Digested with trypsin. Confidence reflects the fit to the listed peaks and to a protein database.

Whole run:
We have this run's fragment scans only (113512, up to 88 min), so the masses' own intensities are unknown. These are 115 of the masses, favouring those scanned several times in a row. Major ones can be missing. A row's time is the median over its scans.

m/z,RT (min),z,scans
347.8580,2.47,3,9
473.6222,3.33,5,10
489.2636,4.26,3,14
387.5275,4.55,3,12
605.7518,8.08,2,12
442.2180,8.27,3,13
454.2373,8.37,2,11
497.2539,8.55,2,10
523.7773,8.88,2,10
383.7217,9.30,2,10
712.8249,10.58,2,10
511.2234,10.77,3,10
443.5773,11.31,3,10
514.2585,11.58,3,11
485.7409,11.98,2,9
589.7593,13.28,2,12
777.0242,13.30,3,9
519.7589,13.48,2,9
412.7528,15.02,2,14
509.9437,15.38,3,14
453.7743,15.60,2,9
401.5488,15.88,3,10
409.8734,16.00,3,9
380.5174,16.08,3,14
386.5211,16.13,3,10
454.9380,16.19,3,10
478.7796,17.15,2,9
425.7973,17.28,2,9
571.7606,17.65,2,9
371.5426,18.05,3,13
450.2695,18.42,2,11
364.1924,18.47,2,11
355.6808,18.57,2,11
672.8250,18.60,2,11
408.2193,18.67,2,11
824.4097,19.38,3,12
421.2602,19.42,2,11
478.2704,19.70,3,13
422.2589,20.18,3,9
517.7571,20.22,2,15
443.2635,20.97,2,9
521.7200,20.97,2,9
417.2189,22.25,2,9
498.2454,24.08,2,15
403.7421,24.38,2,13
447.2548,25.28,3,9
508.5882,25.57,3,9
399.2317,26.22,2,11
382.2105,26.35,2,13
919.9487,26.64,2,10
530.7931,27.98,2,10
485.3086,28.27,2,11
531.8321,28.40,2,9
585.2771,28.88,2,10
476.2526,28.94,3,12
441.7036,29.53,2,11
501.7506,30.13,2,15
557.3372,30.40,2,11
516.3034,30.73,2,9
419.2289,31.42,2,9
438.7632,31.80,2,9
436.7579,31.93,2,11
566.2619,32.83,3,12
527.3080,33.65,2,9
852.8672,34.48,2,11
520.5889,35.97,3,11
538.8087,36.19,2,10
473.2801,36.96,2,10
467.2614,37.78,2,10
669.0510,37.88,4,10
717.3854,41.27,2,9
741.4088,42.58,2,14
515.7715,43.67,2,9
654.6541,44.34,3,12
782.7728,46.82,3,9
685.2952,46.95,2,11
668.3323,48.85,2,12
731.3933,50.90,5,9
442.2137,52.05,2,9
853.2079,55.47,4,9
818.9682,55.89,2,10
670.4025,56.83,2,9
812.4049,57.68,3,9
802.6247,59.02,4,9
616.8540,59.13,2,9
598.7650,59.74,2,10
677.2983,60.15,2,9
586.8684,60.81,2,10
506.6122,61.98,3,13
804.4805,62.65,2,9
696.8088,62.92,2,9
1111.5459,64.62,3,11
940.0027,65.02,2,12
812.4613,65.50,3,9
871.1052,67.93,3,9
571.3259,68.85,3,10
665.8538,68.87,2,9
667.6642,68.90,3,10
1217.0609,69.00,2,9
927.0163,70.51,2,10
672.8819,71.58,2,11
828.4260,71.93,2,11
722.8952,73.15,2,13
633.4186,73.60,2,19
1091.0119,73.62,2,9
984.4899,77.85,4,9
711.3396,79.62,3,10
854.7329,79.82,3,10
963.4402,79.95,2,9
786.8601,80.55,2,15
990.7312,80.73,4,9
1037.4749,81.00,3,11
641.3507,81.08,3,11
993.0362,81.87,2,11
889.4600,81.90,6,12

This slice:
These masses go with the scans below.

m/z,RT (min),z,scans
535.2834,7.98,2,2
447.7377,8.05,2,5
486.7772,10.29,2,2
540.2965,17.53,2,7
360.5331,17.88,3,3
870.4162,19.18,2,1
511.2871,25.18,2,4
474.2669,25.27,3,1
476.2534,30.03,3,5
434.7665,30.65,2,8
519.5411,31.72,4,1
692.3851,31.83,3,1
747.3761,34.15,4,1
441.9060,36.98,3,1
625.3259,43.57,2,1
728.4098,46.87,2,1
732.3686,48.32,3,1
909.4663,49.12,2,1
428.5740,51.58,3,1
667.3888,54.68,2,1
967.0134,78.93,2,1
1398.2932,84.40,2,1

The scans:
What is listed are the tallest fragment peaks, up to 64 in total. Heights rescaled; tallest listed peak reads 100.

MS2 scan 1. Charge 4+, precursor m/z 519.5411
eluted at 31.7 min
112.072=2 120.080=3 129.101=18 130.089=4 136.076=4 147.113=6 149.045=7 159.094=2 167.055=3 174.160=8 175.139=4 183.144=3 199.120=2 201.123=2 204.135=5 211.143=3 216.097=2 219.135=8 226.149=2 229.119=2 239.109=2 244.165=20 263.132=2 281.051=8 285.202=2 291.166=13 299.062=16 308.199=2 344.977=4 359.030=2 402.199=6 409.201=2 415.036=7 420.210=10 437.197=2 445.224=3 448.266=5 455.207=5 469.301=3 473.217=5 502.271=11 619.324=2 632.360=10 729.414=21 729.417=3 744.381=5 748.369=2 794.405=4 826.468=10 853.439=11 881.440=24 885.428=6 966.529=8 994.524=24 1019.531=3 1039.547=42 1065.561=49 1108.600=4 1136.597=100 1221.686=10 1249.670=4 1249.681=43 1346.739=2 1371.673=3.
Top candidate: SQFRPQHLAALPPLVESGK
Match confidence: 99%
Also possible: none close
Fragment annotation: [(147.113, "y1 +K"), (204.135, "y2 +G"), (291.166, "y3 +S"), (420.210, "y4 +E"), (632.360, "y6 +LV"), (729.414, "y7 +P"), (826.468, "y8 +P"), (216.097, "b2 +SQ"), (744.381, "b6"), (881.440, "b7 +H"), (994.524, "b8 +L"), (1065.561, "b9 +A"), (1136.597, "b10 +A"), (1249.681, "b11 +L"), (1346.739, "b12 +P"), (129.101, "y1-H2O"), (402.199, "y4-H2O"), (853.439, "a7"), (966.529, "a8"), (1108.600, "a10"), (1221.686, "a11"), (201.123, "int(VE-CO)"), (211.143, "int(LP)"), (229.119, "int(VE)"), (308.199, "int(LPP)"), (120.080, "imm F")]

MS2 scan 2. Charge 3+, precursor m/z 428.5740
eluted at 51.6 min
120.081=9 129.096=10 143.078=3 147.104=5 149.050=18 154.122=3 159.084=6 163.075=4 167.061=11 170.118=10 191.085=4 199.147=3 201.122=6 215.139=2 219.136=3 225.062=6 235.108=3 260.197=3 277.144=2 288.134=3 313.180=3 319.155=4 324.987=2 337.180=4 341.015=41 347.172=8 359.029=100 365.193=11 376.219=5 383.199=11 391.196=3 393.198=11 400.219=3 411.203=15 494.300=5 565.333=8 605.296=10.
Top candidate: KDFVDIASFIK as its M+1 isotope
Match confidence: 75%
Also possible: none close
Fragment annotation: [(260.197, "y2 +IK"), (494.300, "y4 +SF"), (565.333, "y5 +A"), (391.196, "b3 +KDF"), (605.296, "b5 +VD"), (120.081, "imm F")]

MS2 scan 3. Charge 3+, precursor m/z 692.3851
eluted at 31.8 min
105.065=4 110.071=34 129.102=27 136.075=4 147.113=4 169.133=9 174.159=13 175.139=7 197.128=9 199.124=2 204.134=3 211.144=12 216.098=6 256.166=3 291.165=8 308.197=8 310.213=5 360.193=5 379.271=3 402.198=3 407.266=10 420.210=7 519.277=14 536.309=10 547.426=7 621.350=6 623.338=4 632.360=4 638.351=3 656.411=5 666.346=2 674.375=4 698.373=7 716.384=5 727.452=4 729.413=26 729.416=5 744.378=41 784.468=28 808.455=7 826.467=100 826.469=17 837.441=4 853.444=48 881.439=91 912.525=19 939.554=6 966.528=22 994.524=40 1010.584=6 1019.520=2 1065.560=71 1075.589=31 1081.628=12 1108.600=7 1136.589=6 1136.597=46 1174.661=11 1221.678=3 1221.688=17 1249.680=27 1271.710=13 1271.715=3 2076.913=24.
Same neutral mass as scan 1, at another charge and at about the same time. Recurring here: scan 1's b11, y1, y2, y3, y4, y6, y7 and y8.
Top candidate: SQFRPQHLAALPPLVESGK
Match confidence: 99%
Also possible: none close
Fragment annotation: [(147.113, "y1 +K"), (204.134, "y2 +G"), (291.165, "y3 +S"), (420.210, "y4 +E"), (632.360, "y6 +LV"), (729.413, "y7 +P"), (826.467, "y8 +P"), (939.554, "y9 +L"), (1010.584, "y10 +A"), (1081.628, "y11 +A"), (216.098, "b2 +SQ"), (744.378, "b6"), (881.439, "b7 +H"), (994.524, "b8 +L"), (1065.560, "b9 +A"), (1136.597, "b10 +A"), (1249.680, "b11 +L"), (129.102, "y1-H2O"), (402.198, "y4-H2O"), (808.455, "y8-H2O"), (716.384, "a6"), (853.444, "a7"), (966.528, "a8"), (1108.600, "a10"), (1221.688, "a11"), (211.144, "int(LP)"), (256.166, "int(LAA)"), (308.197, "int(LPP)"), (310.213, "int(PLV)"), (407.266, "int(PPLV)"), (519.277, "int(RPQH)"), (536.309, "int(PPLVE)"), (623.338, "int(PPLVES)"), (110.071, "imm H")]

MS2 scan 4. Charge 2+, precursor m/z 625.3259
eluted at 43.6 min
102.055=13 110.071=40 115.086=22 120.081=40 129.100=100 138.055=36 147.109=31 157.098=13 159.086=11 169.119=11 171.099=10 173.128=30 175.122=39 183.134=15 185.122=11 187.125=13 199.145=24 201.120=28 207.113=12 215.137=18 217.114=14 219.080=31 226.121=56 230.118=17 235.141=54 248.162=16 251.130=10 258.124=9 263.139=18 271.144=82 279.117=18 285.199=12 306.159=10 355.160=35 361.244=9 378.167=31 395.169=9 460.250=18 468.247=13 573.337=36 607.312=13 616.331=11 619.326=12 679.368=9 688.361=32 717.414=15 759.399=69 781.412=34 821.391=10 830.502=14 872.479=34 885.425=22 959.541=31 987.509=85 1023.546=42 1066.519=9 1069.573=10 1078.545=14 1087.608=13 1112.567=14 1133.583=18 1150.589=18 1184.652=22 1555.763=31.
Top candidate: VYDIADIGIDR
Match confidence: 99%
Also possible: none close
Fragment annotation: [(175.122, "y1 +R"), (460.250, "y4 +GID"), (573.337, "y5 +I"), (688.361, "y6 +D"), (759.399, "y7 +A"), (872.479, "y8 +I"), (987.509, "y9 +D"), (1150.589, "y10 +Y"), (263.139, "b2 +VY"), (378.167, "b3 +D"), (235.141, "a2")]

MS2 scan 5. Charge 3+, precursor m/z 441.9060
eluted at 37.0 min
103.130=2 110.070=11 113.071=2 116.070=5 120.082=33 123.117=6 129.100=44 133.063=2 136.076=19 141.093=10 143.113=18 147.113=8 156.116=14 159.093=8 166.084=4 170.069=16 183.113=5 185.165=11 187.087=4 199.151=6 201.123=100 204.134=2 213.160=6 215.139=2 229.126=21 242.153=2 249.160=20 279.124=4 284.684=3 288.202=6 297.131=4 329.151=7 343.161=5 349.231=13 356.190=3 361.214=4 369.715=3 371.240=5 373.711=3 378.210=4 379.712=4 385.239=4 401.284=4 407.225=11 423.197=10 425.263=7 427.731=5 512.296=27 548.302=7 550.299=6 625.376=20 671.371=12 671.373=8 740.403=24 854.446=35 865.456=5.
Top candidate: DIAGLNDISHLR
Match confidence: 99%
Also possible: none close
Fragment annotation: [(288.202, "y2 +LR"), (425.263, "y3 +H"), (512.296, "y4 +S"), (625.376, "y5 +I"), (740.403, "y6 +D"), (854.446, "y7 +N"), (427.731, "y7++"), (548.302, "y10++ +AGL"), (201.123, "a2"), (343.161, "int(LND)"), (356.190, "int(AGLN)"), (110.070, "imm H")]

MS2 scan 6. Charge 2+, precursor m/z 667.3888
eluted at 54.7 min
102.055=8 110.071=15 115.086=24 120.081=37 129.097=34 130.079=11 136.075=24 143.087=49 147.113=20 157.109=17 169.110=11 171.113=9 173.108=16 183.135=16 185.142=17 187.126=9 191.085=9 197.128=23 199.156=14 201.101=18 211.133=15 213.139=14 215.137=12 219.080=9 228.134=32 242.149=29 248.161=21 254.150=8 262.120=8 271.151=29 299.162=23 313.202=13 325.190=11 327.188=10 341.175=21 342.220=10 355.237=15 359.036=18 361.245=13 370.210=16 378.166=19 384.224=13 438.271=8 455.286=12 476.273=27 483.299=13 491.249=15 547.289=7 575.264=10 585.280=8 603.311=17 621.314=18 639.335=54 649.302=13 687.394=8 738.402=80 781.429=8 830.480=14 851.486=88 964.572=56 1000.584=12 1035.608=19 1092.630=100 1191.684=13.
Top candidate: AAVGALIVYDITK
Match confidence: 99%
Also possible: none close
Fragment annotation: [(147.113, "y1 +K"), (248.161, "y2 +T"), (361.245, "y3 +I"), (476.273, "y4 +D"), (639.335, "y5 +Y"), (738.402, "y6 +V"), (851.486, "y7 +I"), (964.572, "y8 +L"), (1035.608, "y9 +A"), (1092.630, "y10 +G"), (1191.684, "y11 +V"), (242.149, "b3 +AAV"), (370.210, "b5 +GA"), (483.299, "b6 +L"), (115.086, "a2"), (171.113, "int(AV)"), (197.128, "int(IT-H2O)"), (215.137, "int(IT)"), (228.134, "int(AVG)"), (355.237, "int(GALI)"), (378.166, "int(VYD)"), (491.249, "int(IVYD)"), (136.075, "imm Y")]

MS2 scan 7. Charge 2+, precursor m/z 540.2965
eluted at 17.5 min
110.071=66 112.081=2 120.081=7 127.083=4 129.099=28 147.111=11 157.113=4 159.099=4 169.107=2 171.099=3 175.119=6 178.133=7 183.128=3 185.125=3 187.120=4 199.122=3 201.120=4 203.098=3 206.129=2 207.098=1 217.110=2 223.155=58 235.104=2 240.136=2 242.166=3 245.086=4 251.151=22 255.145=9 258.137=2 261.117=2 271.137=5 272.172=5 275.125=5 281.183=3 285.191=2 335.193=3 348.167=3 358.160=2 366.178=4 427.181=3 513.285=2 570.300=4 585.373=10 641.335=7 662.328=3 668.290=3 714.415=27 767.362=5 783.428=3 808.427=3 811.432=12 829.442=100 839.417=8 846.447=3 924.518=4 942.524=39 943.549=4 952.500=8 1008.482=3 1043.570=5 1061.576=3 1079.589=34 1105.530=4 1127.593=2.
Top candidate: HIDELSLPR
Match confidence: 99%
Also possible: none close
Fragment annotation: [(175.119, "y1 +R"), (272.172, "y2 +P"), (585.373, "y5 +LSL"), (714.415, "y6 +E"), (829.442, "y7 +D"), (942.524, "y8 +I"), (251.151, "b2 +HI"), (366.178, "b3 +D"), (808.427, "b7"), (255.145, "y2-NH3"), (811.432, "y7-H2O"), (924.518, "y8-H2O"), (223.155, "a2"), (1079.589, "parent"), (358.160, "int(IDE)"), (110.071, "imm H")]

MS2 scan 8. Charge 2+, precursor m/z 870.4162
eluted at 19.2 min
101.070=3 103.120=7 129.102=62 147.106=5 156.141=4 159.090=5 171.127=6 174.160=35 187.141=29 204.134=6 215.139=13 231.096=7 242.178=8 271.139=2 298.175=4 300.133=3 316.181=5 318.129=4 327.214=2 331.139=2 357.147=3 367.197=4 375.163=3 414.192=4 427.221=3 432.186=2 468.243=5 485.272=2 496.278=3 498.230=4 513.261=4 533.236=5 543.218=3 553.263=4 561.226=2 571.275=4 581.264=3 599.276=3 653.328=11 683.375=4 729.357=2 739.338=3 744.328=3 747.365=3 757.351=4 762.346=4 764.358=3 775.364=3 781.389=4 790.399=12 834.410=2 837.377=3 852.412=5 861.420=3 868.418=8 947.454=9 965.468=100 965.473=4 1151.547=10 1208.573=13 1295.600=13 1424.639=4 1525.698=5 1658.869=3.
Top candidate: TITESGWPSQGQTYGK
Match confidence: 99%
Also possible: none close
Fragment annotation: [(204.134, "y2 +GK"), (367.197, "y3 +Y"), (468.243, "y4 +T"), (653.328, "y6 +GQ"), (781.389, "y7 +Q"), (868.418, "y8 +S"), (965.468, "y9 +P"), (1151.547, "y10 +W"), (1208.573, "y11 +G"), (1295.600, "y12 +S"), (1424.639, "y13 +E"), (1525.698, "y14 +T"), (215.139, "b2 +TI"), (316.181, "b3 +T"), (775.364, "b7"), (129.102, "y1-H2O"), (764.358, "y7-NH3"), (947.454, "y9-H2O"), (298.175, "b3-H2O"), (427.221, "b4-H2O"), (571.275, "b6-H2O"), (757.351, "b7-H2O"), (187.141, "a2"), (747.365, "a7"), (861.420, "parent-H2O++"), (231.096, "int(TE)"), (318.129, "int(TES)"), (331.139, "int(SGW)"), (498.230, "int(PSQGQ)"), (599.276, "int(PSQGQT)"), (101.070, "imm Q"), (159.090, "imm W")]

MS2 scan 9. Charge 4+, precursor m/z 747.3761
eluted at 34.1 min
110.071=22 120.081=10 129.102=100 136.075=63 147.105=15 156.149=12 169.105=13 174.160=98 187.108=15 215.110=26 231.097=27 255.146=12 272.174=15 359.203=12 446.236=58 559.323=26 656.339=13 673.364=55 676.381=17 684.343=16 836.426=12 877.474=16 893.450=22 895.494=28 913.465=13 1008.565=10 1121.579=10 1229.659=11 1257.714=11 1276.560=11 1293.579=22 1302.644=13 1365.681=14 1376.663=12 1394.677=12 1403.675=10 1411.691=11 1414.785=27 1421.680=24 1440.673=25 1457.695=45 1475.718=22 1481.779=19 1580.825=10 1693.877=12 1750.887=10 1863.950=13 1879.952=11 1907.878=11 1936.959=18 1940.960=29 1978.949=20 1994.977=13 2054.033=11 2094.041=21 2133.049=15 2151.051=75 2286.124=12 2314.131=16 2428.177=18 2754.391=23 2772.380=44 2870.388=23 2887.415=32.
Top candidate: VDAGIRPVSIASYNHLGNNDGYNLSSPR
Match confidence: 99%
Also possible: none close
Fragment annotation: [(272.174, "y2 +PR"), (359.203, "y3 +S"), (446.236, "y4 +S"), (559.323, "y5 +L"), (673.364, "y6 +N"), (836.426, "y7 +Y"), (893.450, "y8 +G"), (1293.579, "y12"), (1907.878, "y17"), (2772.380, "y26"), (2887.415, "y27 +D"), (895.494, "b9"), (1008.565, "b10 +I"), (1580.825, "b15"), (1693.877, "b16 +L"), (2094.041, "b20"), (2151.051, "b21 +G"), (2314.131, "b22 +Y"), (2428.177, "b23 +N"), (255.146, "y2-NH3"), (215.110, "y4-NH3++"), (656.339, "y6-NH3"), (1276.560, "y12-NH3"), (2754.391, "y26-H2O"), (2870.388, "y27-NH3"), (877.474, "b9-H2O"), (2133.049, "b21-H2O"), (187.108, "a2"), (2286.124, "a22"), (110.071, "imm H"), (136.075, "imm Y")]

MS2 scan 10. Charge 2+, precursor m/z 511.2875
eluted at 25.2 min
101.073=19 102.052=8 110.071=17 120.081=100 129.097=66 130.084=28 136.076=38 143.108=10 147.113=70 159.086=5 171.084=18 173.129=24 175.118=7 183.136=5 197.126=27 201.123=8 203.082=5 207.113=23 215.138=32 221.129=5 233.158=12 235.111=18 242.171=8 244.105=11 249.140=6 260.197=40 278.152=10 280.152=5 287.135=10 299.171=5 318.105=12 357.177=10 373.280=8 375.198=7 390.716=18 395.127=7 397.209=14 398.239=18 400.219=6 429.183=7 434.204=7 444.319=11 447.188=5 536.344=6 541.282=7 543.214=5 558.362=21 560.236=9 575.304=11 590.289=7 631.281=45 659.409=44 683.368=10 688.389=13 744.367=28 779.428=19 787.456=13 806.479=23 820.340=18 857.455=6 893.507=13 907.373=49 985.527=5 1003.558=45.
Top candidate: QSFTNAILK
Match confidence: 99%
Also possible: none close
Fragment annotation: [(147.113, "y1 +K"), (260.197, "y2 +L"), (373.280, "y3 +I"), (444.319, "y4 +A"), (558.362, "y5 +N"), (659.409, "y6 +T"), (806.479, "y7 +F"), (893.507, "y8 +S"), (130.084, "y1-NH3"), (447.188, "b4-NH3"), (631.281, "b6-H2O"), (744.367, "b7-H2O"), (857.455, "b8-H2O"), (101.073, "a1"), (287.135, "int(TNA)"), (299.171, "int(NAI)"), (400.219, "int(TNAI)"), (434.204, "int(FTNA)"), (120.081, "imm F")]

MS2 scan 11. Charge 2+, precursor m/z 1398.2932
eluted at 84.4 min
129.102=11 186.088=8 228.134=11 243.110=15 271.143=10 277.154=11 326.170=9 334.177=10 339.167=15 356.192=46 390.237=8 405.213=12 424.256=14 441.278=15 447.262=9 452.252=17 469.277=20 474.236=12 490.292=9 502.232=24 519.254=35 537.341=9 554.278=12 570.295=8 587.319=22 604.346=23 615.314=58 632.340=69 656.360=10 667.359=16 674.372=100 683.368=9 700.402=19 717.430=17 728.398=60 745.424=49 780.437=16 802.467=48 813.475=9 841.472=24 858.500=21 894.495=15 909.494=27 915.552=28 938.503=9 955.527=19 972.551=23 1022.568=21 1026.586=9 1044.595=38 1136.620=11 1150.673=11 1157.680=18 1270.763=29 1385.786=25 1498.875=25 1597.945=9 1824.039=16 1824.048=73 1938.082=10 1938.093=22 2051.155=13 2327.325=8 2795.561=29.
Top candidate: INAGLYILNPEVIDLIELKPTSIEK
Match confidence: 98%
Also possible: none close
Fragment annotation: [(674.372, "y6"), (802.467, "y7 +K"), (915.552, "y8 +L"), (1044.595, "y9 +E"), (1157.680, "y10 +I"), (1270.763, "y11 +L"), (1385.786, "y12 +D"), (1498.875, "y13 +I"), (1597.945, "y14 +V"), (1824.039, "y16 +PE"), (1938.082, "y17 +N"), (2051.155, "y18 +L"), (2327.325, "y20 +YI"), (228.134, "b2 +IN"), (356.192, "b4 +AG"), (469.277, "b5 +L"), (632.340, "b6 +Y"), (745.424, "b7 +I"), (972.551, "b9 +LN"), (129.102, "y1-H2O"), (656.360, "y6-H2O"), (1026.586, "y9-H2O"), (339.167, "b4-NH3"), (452.252, "b5-NH3"), (615.314, "b6-NH3"), (728.398, "b7-NH3"), (955.527, "b9-NH3"), (604.346, "a6"), (717.430, "a7"), (186.088, "int(NA)"), (243.110, "int(NAG)"), (277.154, "int(LY)"), (326.170, "int(PEV)"), (334.177, "int(GLY)"), (390.237, "int(LYI)"), (405.213, "int(AGLY)"), (447.262, "int(GLYI)")]

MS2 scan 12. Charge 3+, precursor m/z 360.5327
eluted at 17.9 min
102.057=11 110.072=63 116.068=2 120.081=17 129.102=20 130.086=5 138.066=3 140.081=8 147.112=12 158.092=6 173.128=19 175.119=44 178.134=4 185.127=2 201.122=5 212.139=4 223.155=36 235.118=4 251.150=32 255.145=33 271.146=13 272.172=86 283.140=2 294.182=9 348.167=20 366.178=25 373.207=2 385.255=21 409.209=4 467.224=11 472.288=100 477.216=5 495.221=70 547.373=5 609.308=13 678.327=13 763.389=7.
Same neutral mass as scan 7, in a different charge state and at about the same time. Shared peaks include scan 7's b2, b3, y1 and y2.
Top candidate: HIDELSLPR
Match confidence: 99%
Also possible: none close
Fragment annotation: [(175.119, "y1 +R"), (272.172, "y2 +P"), (385.255, "y3 +L"), (472.288, "y4 +S"), (251.150, "b2 +HI"), (366.178, "b3 +D"), (495.221, "b4 +E"), (158.092, "y1-NH3"), (255.145, "y2-NH3"), (223.155, "a2"), (467.224, "a4"), (173.128, "int(LS-CO)"), (201.122, "int(LS)"), (110.072, "imm H")]

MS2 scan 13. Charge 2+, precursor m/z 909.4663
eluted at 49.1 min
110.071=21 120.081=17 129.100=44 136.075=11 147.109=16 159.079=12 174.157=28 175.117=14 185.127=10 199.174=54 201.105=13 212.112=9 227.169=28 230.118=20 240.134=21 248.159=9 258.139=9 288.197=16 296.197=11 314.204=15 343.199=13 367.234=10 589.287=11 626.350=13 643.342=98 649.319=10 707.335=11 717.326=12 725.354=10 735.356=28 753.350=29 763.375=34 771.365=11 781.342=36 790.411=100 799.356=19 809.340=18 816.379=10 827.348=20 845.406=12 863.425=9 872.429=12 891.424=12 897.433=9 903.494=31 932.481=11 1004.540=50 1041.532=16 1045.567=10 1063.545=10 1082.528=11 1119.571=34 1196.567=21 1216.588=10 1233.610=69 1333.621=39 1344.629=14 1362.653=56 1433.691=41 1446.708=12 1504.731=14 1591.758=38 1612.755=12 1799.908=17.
Top candidate: LISAAENDTIFPEELR
Match confidence: 99%
Also possible: none close
Fragment annotation: [(175.117, "y1 +R"), (643.342, "y5"), (790.411, "y6 +F"), (903.494, "y7 +I"), (1004.540, "y8 +T"), (1119.571, "y9 +D"), (1233.610, "y10 +N"), (1362.653, "y11 +E"), (1433.691, "y12 +A"), (1504.731, "y13 +A"), (1591.758, "y14 +S"), (314.204, "b3 +LIS"), (1216.588, "y10-NH3"), (296.197, "b3-H2O"), (367.234, "b4-H2O"), (897.433, "b9-H2O"), (343.199, "int(ISAA)"), (120.081, "imm F")]

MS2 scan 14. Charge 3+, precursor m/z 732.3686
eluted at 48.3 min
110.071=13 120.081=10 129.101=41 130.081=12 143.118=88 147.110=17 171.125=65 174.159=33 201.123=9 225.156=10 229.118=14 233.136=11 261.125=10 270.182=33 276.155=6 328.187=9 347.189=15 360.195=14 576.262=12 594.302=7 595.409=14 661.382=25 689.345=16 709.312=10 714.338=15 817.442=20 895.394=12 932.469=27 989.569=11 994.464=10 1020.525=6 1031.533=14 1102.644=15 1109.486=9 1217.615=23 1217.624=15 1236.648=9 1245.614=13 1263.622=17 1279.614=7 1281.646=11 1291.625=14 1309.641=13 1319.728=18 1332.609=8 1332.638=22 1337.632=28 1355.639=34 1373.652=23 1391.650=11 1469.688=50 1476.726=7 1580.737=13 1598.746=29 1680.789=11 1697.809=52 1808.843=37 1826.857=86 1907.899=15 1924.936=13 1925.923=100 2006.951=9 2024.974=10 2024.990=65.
Top candidate: GIVVEVEHDWVDKLNDAEK
Match confidence: 99%
Also possible: none close
Fragment annotation: [(276.155, "y2 +EK"), (347.189, "y3 +A"), (576.262, "y5 +ND"), (689.345, "y6 +L"), (817.442, "y7 +K"), (932.469, "y8 +D"), (1031.533, "y9 +V"), (1217.615, "y10 +W"), (1332.638, "y11 +D"), (1469.688, "y12 +H"), (1598.746, "y13 +E"), (1697.809, "y14 +V"), (1826.857, "y15 +E"), (1925.923, "y16 +V"), (2024.990, "y17 +V"), (270.182, "b3 +GIV"), (129.101, "y1-H2O"), (1580.737, "y13-H2O"), (1680.789, "y14-NH3"), (1808.843, "y15-H2O"), (1907.899, "y16-H2O"), (1245.614, "b11-H2O"), (143.118, "a2"), (201.123, "int(VE-CO)"), (229.118, "int(VE)"), (328.187, "int(VVE)"), (110.071, "imm H")]

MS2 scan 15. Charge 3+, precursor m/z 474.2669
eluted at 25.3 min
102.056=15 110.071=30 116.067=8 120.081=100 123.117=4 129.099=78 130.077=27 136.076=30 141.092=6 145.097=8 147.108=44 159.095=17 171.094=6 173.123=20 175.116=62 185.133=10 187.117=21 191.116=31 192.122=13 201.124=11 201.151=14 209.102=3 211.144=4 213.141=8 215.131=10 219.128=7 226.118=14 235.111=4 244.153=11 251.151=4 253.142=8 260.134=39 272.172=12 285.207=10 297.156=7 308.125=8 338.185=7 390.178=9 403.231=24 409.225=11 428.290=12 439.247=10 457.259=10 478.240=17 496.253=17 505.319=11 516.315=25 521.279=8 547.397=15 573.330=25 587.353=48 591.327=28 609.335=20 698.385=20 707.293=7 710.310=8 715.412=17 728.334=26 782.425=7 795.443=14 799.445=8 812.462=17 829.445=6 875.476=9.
Top candidate: LSHASIPQAILDR
Match confidence: 99%
Also possible: none close
Fragment annotation: [(403.231, "y3 +LDR"), (516.315, "y4 +I"), (587.353, "y5 +A"), (715.412, "y6 +Q"), (812.462, "y7 +P"), (201.124, "b2 +LS"), (338.185, "b3 +H"), (409.225, "b4 +A"), (496.253, "b5 +S"), (609.335, "b6 +I"), (698.385, "y6-NH3"), (795.443, "y7-NH3"), (478.240, "b5-H2O"), (591.327, "b6-H2O"), (297.156, "int(PQA)"), (110.071, "imm H")]

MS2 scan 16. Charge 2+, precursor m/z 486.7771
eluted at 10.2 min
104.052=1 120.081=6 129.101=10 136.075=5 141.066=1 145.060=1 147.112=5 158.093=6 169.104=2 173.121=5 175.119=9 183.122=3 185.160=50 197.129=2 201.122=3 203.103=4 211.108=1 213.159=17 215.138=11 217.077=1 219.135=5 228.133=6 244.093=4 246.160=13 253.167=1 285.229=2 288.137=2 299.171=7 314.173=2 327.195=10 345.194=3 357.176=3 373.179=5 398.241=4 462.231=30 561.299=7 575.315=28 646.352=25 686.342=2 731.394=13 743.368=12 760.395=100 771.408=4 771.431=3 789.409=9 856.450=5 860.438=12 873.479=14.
Top candidate: VLNAISEAR
Match confidence: 99%
Also possible: none close
Fragment annotation: [(175.119, "y1 +R"), (462.231, "y4 +SEA"), (575.315, "y5 +I"), (646.352, "y6 +A"), (760.395, "y7 +N"), (873.479, "y8 +L"), (213.159, "b2 +VL"), (398.241, "b4 +NA"), (158.093, "y1-NH3"), (743.368, "y7-NH3"), (856.450, "y8-NH3"), (201.122, "int(IS)"), (228.133, "int(LN)"), (299.171, "int(LNA)")]

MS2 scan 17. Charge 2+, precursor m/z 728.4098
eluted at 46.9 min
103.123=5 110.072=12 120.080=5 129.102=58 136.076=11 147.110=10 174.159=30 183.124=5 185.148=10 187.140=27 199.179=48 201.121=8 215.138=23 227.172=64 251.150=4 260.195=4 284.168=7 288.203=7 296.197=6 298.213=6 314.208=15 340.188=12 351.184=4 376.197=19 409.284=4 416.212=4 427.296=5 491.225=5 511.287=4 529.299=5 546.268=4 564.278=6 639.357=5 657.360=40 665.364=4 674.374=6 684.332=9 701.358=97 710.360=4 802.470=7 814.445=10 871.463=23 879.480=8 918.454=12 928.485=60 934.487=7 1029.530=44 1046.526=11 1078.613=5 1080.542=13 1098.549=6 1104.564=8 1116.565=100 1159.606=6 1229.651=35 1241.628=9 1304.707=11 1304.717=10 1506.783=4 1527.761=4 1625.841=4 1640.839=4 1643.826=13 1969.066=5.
Top candidate: LLISTGGLPLDNSR
Match confidence: 99%
Also possible: none close
Fragment annotation: [(376.197, "y3 +NSR"), (491.225, "y4 +D"), (701.358, "y6 +PL"), (814.445, "y7 +L"), (871.463, "y8 +G"), (928.485, "y9 +G"), (1029.530, "y10 +T"), (1116.565, "y11 +S"), (1229.651, "y12 +I"), (227.172, "b2 +LL"), (427.296, "b4 +IS"), (684.332, "y6-NH3"), (1098.549, "y11-H2O"), (409.284, "b4-H2O"), (199.179, "a2"), (296.197, "int(LIS-H2O)"), (314.208, "int(LIS)")]

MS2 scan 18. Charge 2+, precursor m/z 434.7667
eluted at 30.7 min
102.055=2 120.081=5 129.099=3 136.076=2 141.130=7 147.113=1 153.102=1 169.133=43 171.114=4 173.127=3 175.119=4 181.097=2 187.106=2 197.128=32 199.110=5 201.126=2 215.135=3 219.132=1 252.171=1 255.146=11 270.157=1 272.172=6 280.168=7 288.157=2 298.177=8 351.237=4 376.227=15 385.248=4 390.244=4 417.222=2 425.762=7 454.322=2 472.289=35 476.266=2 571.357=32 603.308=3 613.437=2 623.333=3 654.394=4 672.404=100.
Top candidate: LSPVISPR
Match confidence: 70%
Also possible: none close
Fragment annotation: [(175.119, "y1 +R"), (272.172, "y2 +P"), (472.289, "y4 +IS"), (571.357, "y5 +V"), (201.126, "b2 +LS"), (298.177, "b3 +P"), (255.146, "y2-NH3"), (280.168, "b3-H2O"), (173.127, "a2"), (425.762, "parent-H2O++")]

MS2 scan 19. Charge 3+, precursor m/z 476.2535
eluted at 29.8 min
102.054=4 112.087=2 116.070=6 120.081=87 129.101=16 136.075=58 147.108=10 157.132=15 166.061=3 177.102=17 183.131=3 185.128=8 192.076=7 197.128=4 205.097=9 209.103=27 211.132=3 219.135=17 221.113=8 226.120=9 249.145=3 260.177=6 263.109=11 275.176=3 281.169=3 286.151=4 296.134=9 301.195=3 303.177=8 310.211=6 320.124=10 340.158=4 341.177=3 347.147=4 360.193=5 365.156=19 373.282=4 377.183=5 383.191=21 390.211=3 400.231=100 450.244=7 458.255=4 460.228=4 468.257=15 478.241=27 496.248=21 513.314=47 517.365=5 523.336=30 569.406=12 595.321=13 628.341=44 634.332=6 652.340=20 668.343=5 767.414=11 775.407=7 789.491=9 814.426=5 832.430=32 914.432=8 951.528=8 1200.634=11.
Top candidate: AHSSIVGFDLPQR
Match confidence: 99%
Also possible: none close
Fragment annotation: [(303.177, "y2 +QR"), (400.231, "y3 +P"), (513.314, "y4 +L"), (628.341, "y5 +D"), (775.407, "y6 +F"), (832.430, "y7 +G"), (209.103, "b2 +AH"), (296.134, "b3 +S"), (496.248, "b5 +SI"), (595.321, "b6 +V"), (652.340, "b7 +G"), (914.432, "b9 +FD"), (286.151, "y2-NH3"), (814.426, "y7-H2O"), (1200.634, "y11-H2O"), (365.156, "b4-H2O"), (478.241, "b5-H2O"), (634.332, "b7-H2O"), (468.257, "a5"), (177.102, "int(GF-CO)"), (205.097, "int(GF)"), (226.120, "int(PQ)"), (320.124, "int(GFD)"), (112.087, "imm R-NH3"), (120.081, "imm F")]

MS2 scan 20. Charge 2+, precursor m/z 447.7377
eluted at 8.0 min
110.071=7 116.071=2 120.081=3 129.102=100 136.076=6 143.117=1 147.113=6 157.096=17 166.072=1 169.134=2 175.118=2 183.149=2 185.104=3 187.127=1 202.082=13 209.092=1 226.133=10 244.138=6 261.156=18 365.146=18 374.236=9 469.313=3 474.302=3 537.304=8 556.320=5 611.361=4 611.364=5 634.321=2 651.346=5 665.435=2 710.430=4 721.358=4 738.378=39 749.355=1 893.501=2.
Top candidate: GVSNYLNK
Match confidence: 99%
Also possible: none close
Fragment annotation: [(147.113, "y1 +K"), (261.156, "y2 +N"), (374.236, "y3 +L"), (537.304, "y4 +Y"), (651.346, "y5 +N"), (738.378, "y6 +S"), (157.096, "b2 +GV"), (634.321, "b6"), (721.358, "y6-NH3"), (129.102, "a2"), (202.082, "int(SN)"), (365.146, "int(SNY)"), (136.076, "imm Y")]

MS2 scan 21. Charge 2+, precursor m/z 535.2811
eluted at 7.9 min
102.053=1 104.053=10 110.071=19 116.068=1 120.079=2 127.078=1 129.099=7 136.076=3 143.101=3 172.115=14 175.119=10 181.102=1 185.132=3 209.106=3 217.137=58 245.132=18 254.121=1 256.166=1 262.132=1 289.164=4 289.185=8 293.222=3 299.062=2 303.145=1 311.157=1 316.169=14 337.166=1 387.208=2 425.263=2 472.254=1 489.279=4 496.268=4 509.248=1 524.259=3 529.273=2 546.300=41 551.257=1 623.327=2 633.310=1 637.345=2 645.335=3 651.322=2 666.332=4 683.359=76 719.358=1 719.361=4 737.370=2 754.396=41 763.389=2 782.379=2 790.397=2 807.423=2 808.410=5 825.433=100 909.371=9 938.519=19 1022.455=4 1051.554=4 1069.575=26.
Top candidate: MIAAHGNSLR
Match confidence: 99%
Also possible: none close
Fragment annotation: [(175.119, "y1 +R"), (489.279, "y4 +NSL"), (546.300, "y5 +G"), (683.359, "y6 +H"), (754.396, "y7 +A"), (825.433, "y8 +A"), (938.519, "y9 +I"), (245.132, "b2 +MI"), (316.169, "b3 +A"), (387.208, "b4 +A"), (472.254, "y4-NH3"), (529.273, "y5-NH3"), (666.332, "y6-NH3"), (737.370, "y7-NH3"), (807.423, "y8-H2O"), (808.410, "y8-NH3"), (217.137, "a2"), (256.166, "int(IAA)"), (104.053, "imm M"), (110.071, "imm H")]

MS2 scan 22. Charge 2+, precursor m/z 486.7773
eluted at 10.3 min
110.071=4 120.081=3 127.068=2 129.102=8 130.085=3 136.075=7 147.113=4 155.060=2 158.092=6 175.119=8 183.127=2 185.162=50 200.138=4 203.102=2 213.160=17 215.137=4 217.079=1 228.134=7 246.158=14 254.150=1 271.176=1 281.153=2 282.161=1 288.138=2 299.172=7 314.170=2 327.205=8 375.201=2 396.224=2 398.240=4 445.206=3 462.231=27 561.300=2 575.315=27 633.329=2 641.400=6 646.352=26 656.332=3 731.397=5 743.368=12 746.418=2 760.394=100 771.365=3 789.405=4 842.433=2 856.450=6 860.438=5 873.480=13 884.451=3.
The same precursor as scan 16 and at about the same time. Shared peaks include that scan's b2, b4, y1, y4, y5, y6, y7 and y8.
Top candidate: VLNAISEAR
Match confidence: 99%
Also possible: none close
Fragment annotation: [(175.119, "y1 +R"), (246.158, "y2 +A"), (375.201, "y3 +E"), (462.231, "y4 +S"), (575.315, "y5 +I"), (646.352, "y6 +A"), (760.394, "y7 +N"), (873.480, "y8 +L"), (213.160, "b2 +VL"), (327.205, "b3 +N"), (398.240, "b4 +A"), (158.092, "y1-NH3"), (445.206, "y4-NH3"), (743.368, "y7-NH3"), (856.450, "y8-NH3"), (185.162, "a2"), (200.138, "int(LN-CO)"), (228.134, "int(LN)"), (299.172, "int(LNA)")]

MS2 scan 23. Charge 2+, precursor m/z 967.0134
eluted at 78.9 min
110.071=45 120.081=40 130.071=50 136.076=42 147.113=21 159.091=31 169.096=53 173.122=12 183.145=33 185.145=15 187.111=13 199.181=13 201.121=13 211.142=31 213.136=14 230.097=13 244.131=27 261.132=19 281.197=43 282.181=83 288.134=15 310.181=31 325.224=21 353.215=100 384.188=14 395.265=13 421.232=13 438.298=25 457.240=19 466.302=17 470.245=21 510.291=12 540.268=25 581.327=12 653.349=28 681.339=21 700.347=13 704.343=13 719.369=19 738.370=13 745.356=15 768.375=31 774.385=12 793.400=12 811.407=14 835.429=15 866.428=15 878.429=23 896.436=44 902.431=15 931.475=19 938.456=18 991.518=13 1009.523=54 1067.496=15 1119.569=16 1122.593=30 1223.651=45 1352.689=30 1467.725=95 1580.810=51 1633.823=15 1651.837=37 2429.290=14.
Top candidate: APLAIDETLLQDLTEYK
Match confidence: 99%
Also possible: none close
Fragment annotation: [(147.113, "y1 +K"), (310.181, "y2 +Y"), (540.268, "y4 +TE"), (653.349, "y5 +L"), (768.375, "y6 +D"), (896.436, "y7 +Q"), (1009.523, "y8 +L"), (1122.593, "y9 +L"), (1223.651, "y10 +T"), (1352.689, "y11 +E"), (1467.725, "y12 +D"), (1580.810, "y13 +I"), (1651.837, "y14 +A"), (169.096, "b2 +AP"), (282.181, "b3 +L"), (353.215, "b4 +A"), (466.302, "b5 +I"), (581.327, "b6 +D"), (811.407, "b8 +ET"), (878.429, "y7-H2O"), (991.518, "y8-H2O"), (1633.823, "y14-H2O"), (793.400, "b8-H2O"), (325.224, "a4"), (211.142, "int(PL)"), (395.265, "int(PLAI)"), (510.291, "int(PLAID)"), (136.076, "imm Y")]

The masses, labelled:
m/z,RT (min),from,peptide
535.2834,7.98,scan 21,MIAAHGNSLR
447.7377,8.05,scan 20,GVSNYLNK
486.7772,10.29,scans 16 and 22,VLNAISEAR
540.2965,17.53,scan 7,HIDELSLPR
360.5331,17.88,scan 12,HIDELSLPR
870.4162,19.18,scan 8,TITESGWPSQGQTYGK
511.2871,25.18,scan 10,QSFTNAILK
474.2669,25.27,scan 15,LSHASIPQAILDR
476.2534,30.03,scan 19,AHSSIVGFDLPQR
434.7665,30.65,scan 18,LSPVISPR (uncertain)
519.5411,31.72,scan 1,SQFRPQHLAALPPLVESGK
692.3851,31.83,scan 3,SQFRPQHLAALPPLVESGK
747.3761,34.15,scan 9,VDAGIRPVSIASYNHLGNNDGYNLSSPR
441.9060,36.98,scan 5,DIAGLNDISHLR
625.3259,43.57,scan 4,VYDIADIGIDR
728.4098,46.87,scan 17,LLISTGGLPLDNSR
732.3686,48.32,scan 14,GIVVEVEHDWVDKLNDAEK
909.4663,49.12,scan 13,LISAAENDTIFPEELR
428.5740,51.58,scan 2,KDFVDIASFIK as its M+1 isotope (uncertain)
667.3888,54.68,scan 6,AAVGALIVYDITK
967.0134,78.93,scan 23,APLAIDETLLQDLTEYK
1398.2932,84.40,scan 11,INAGLYILNPEVIDLIELKPTSIEK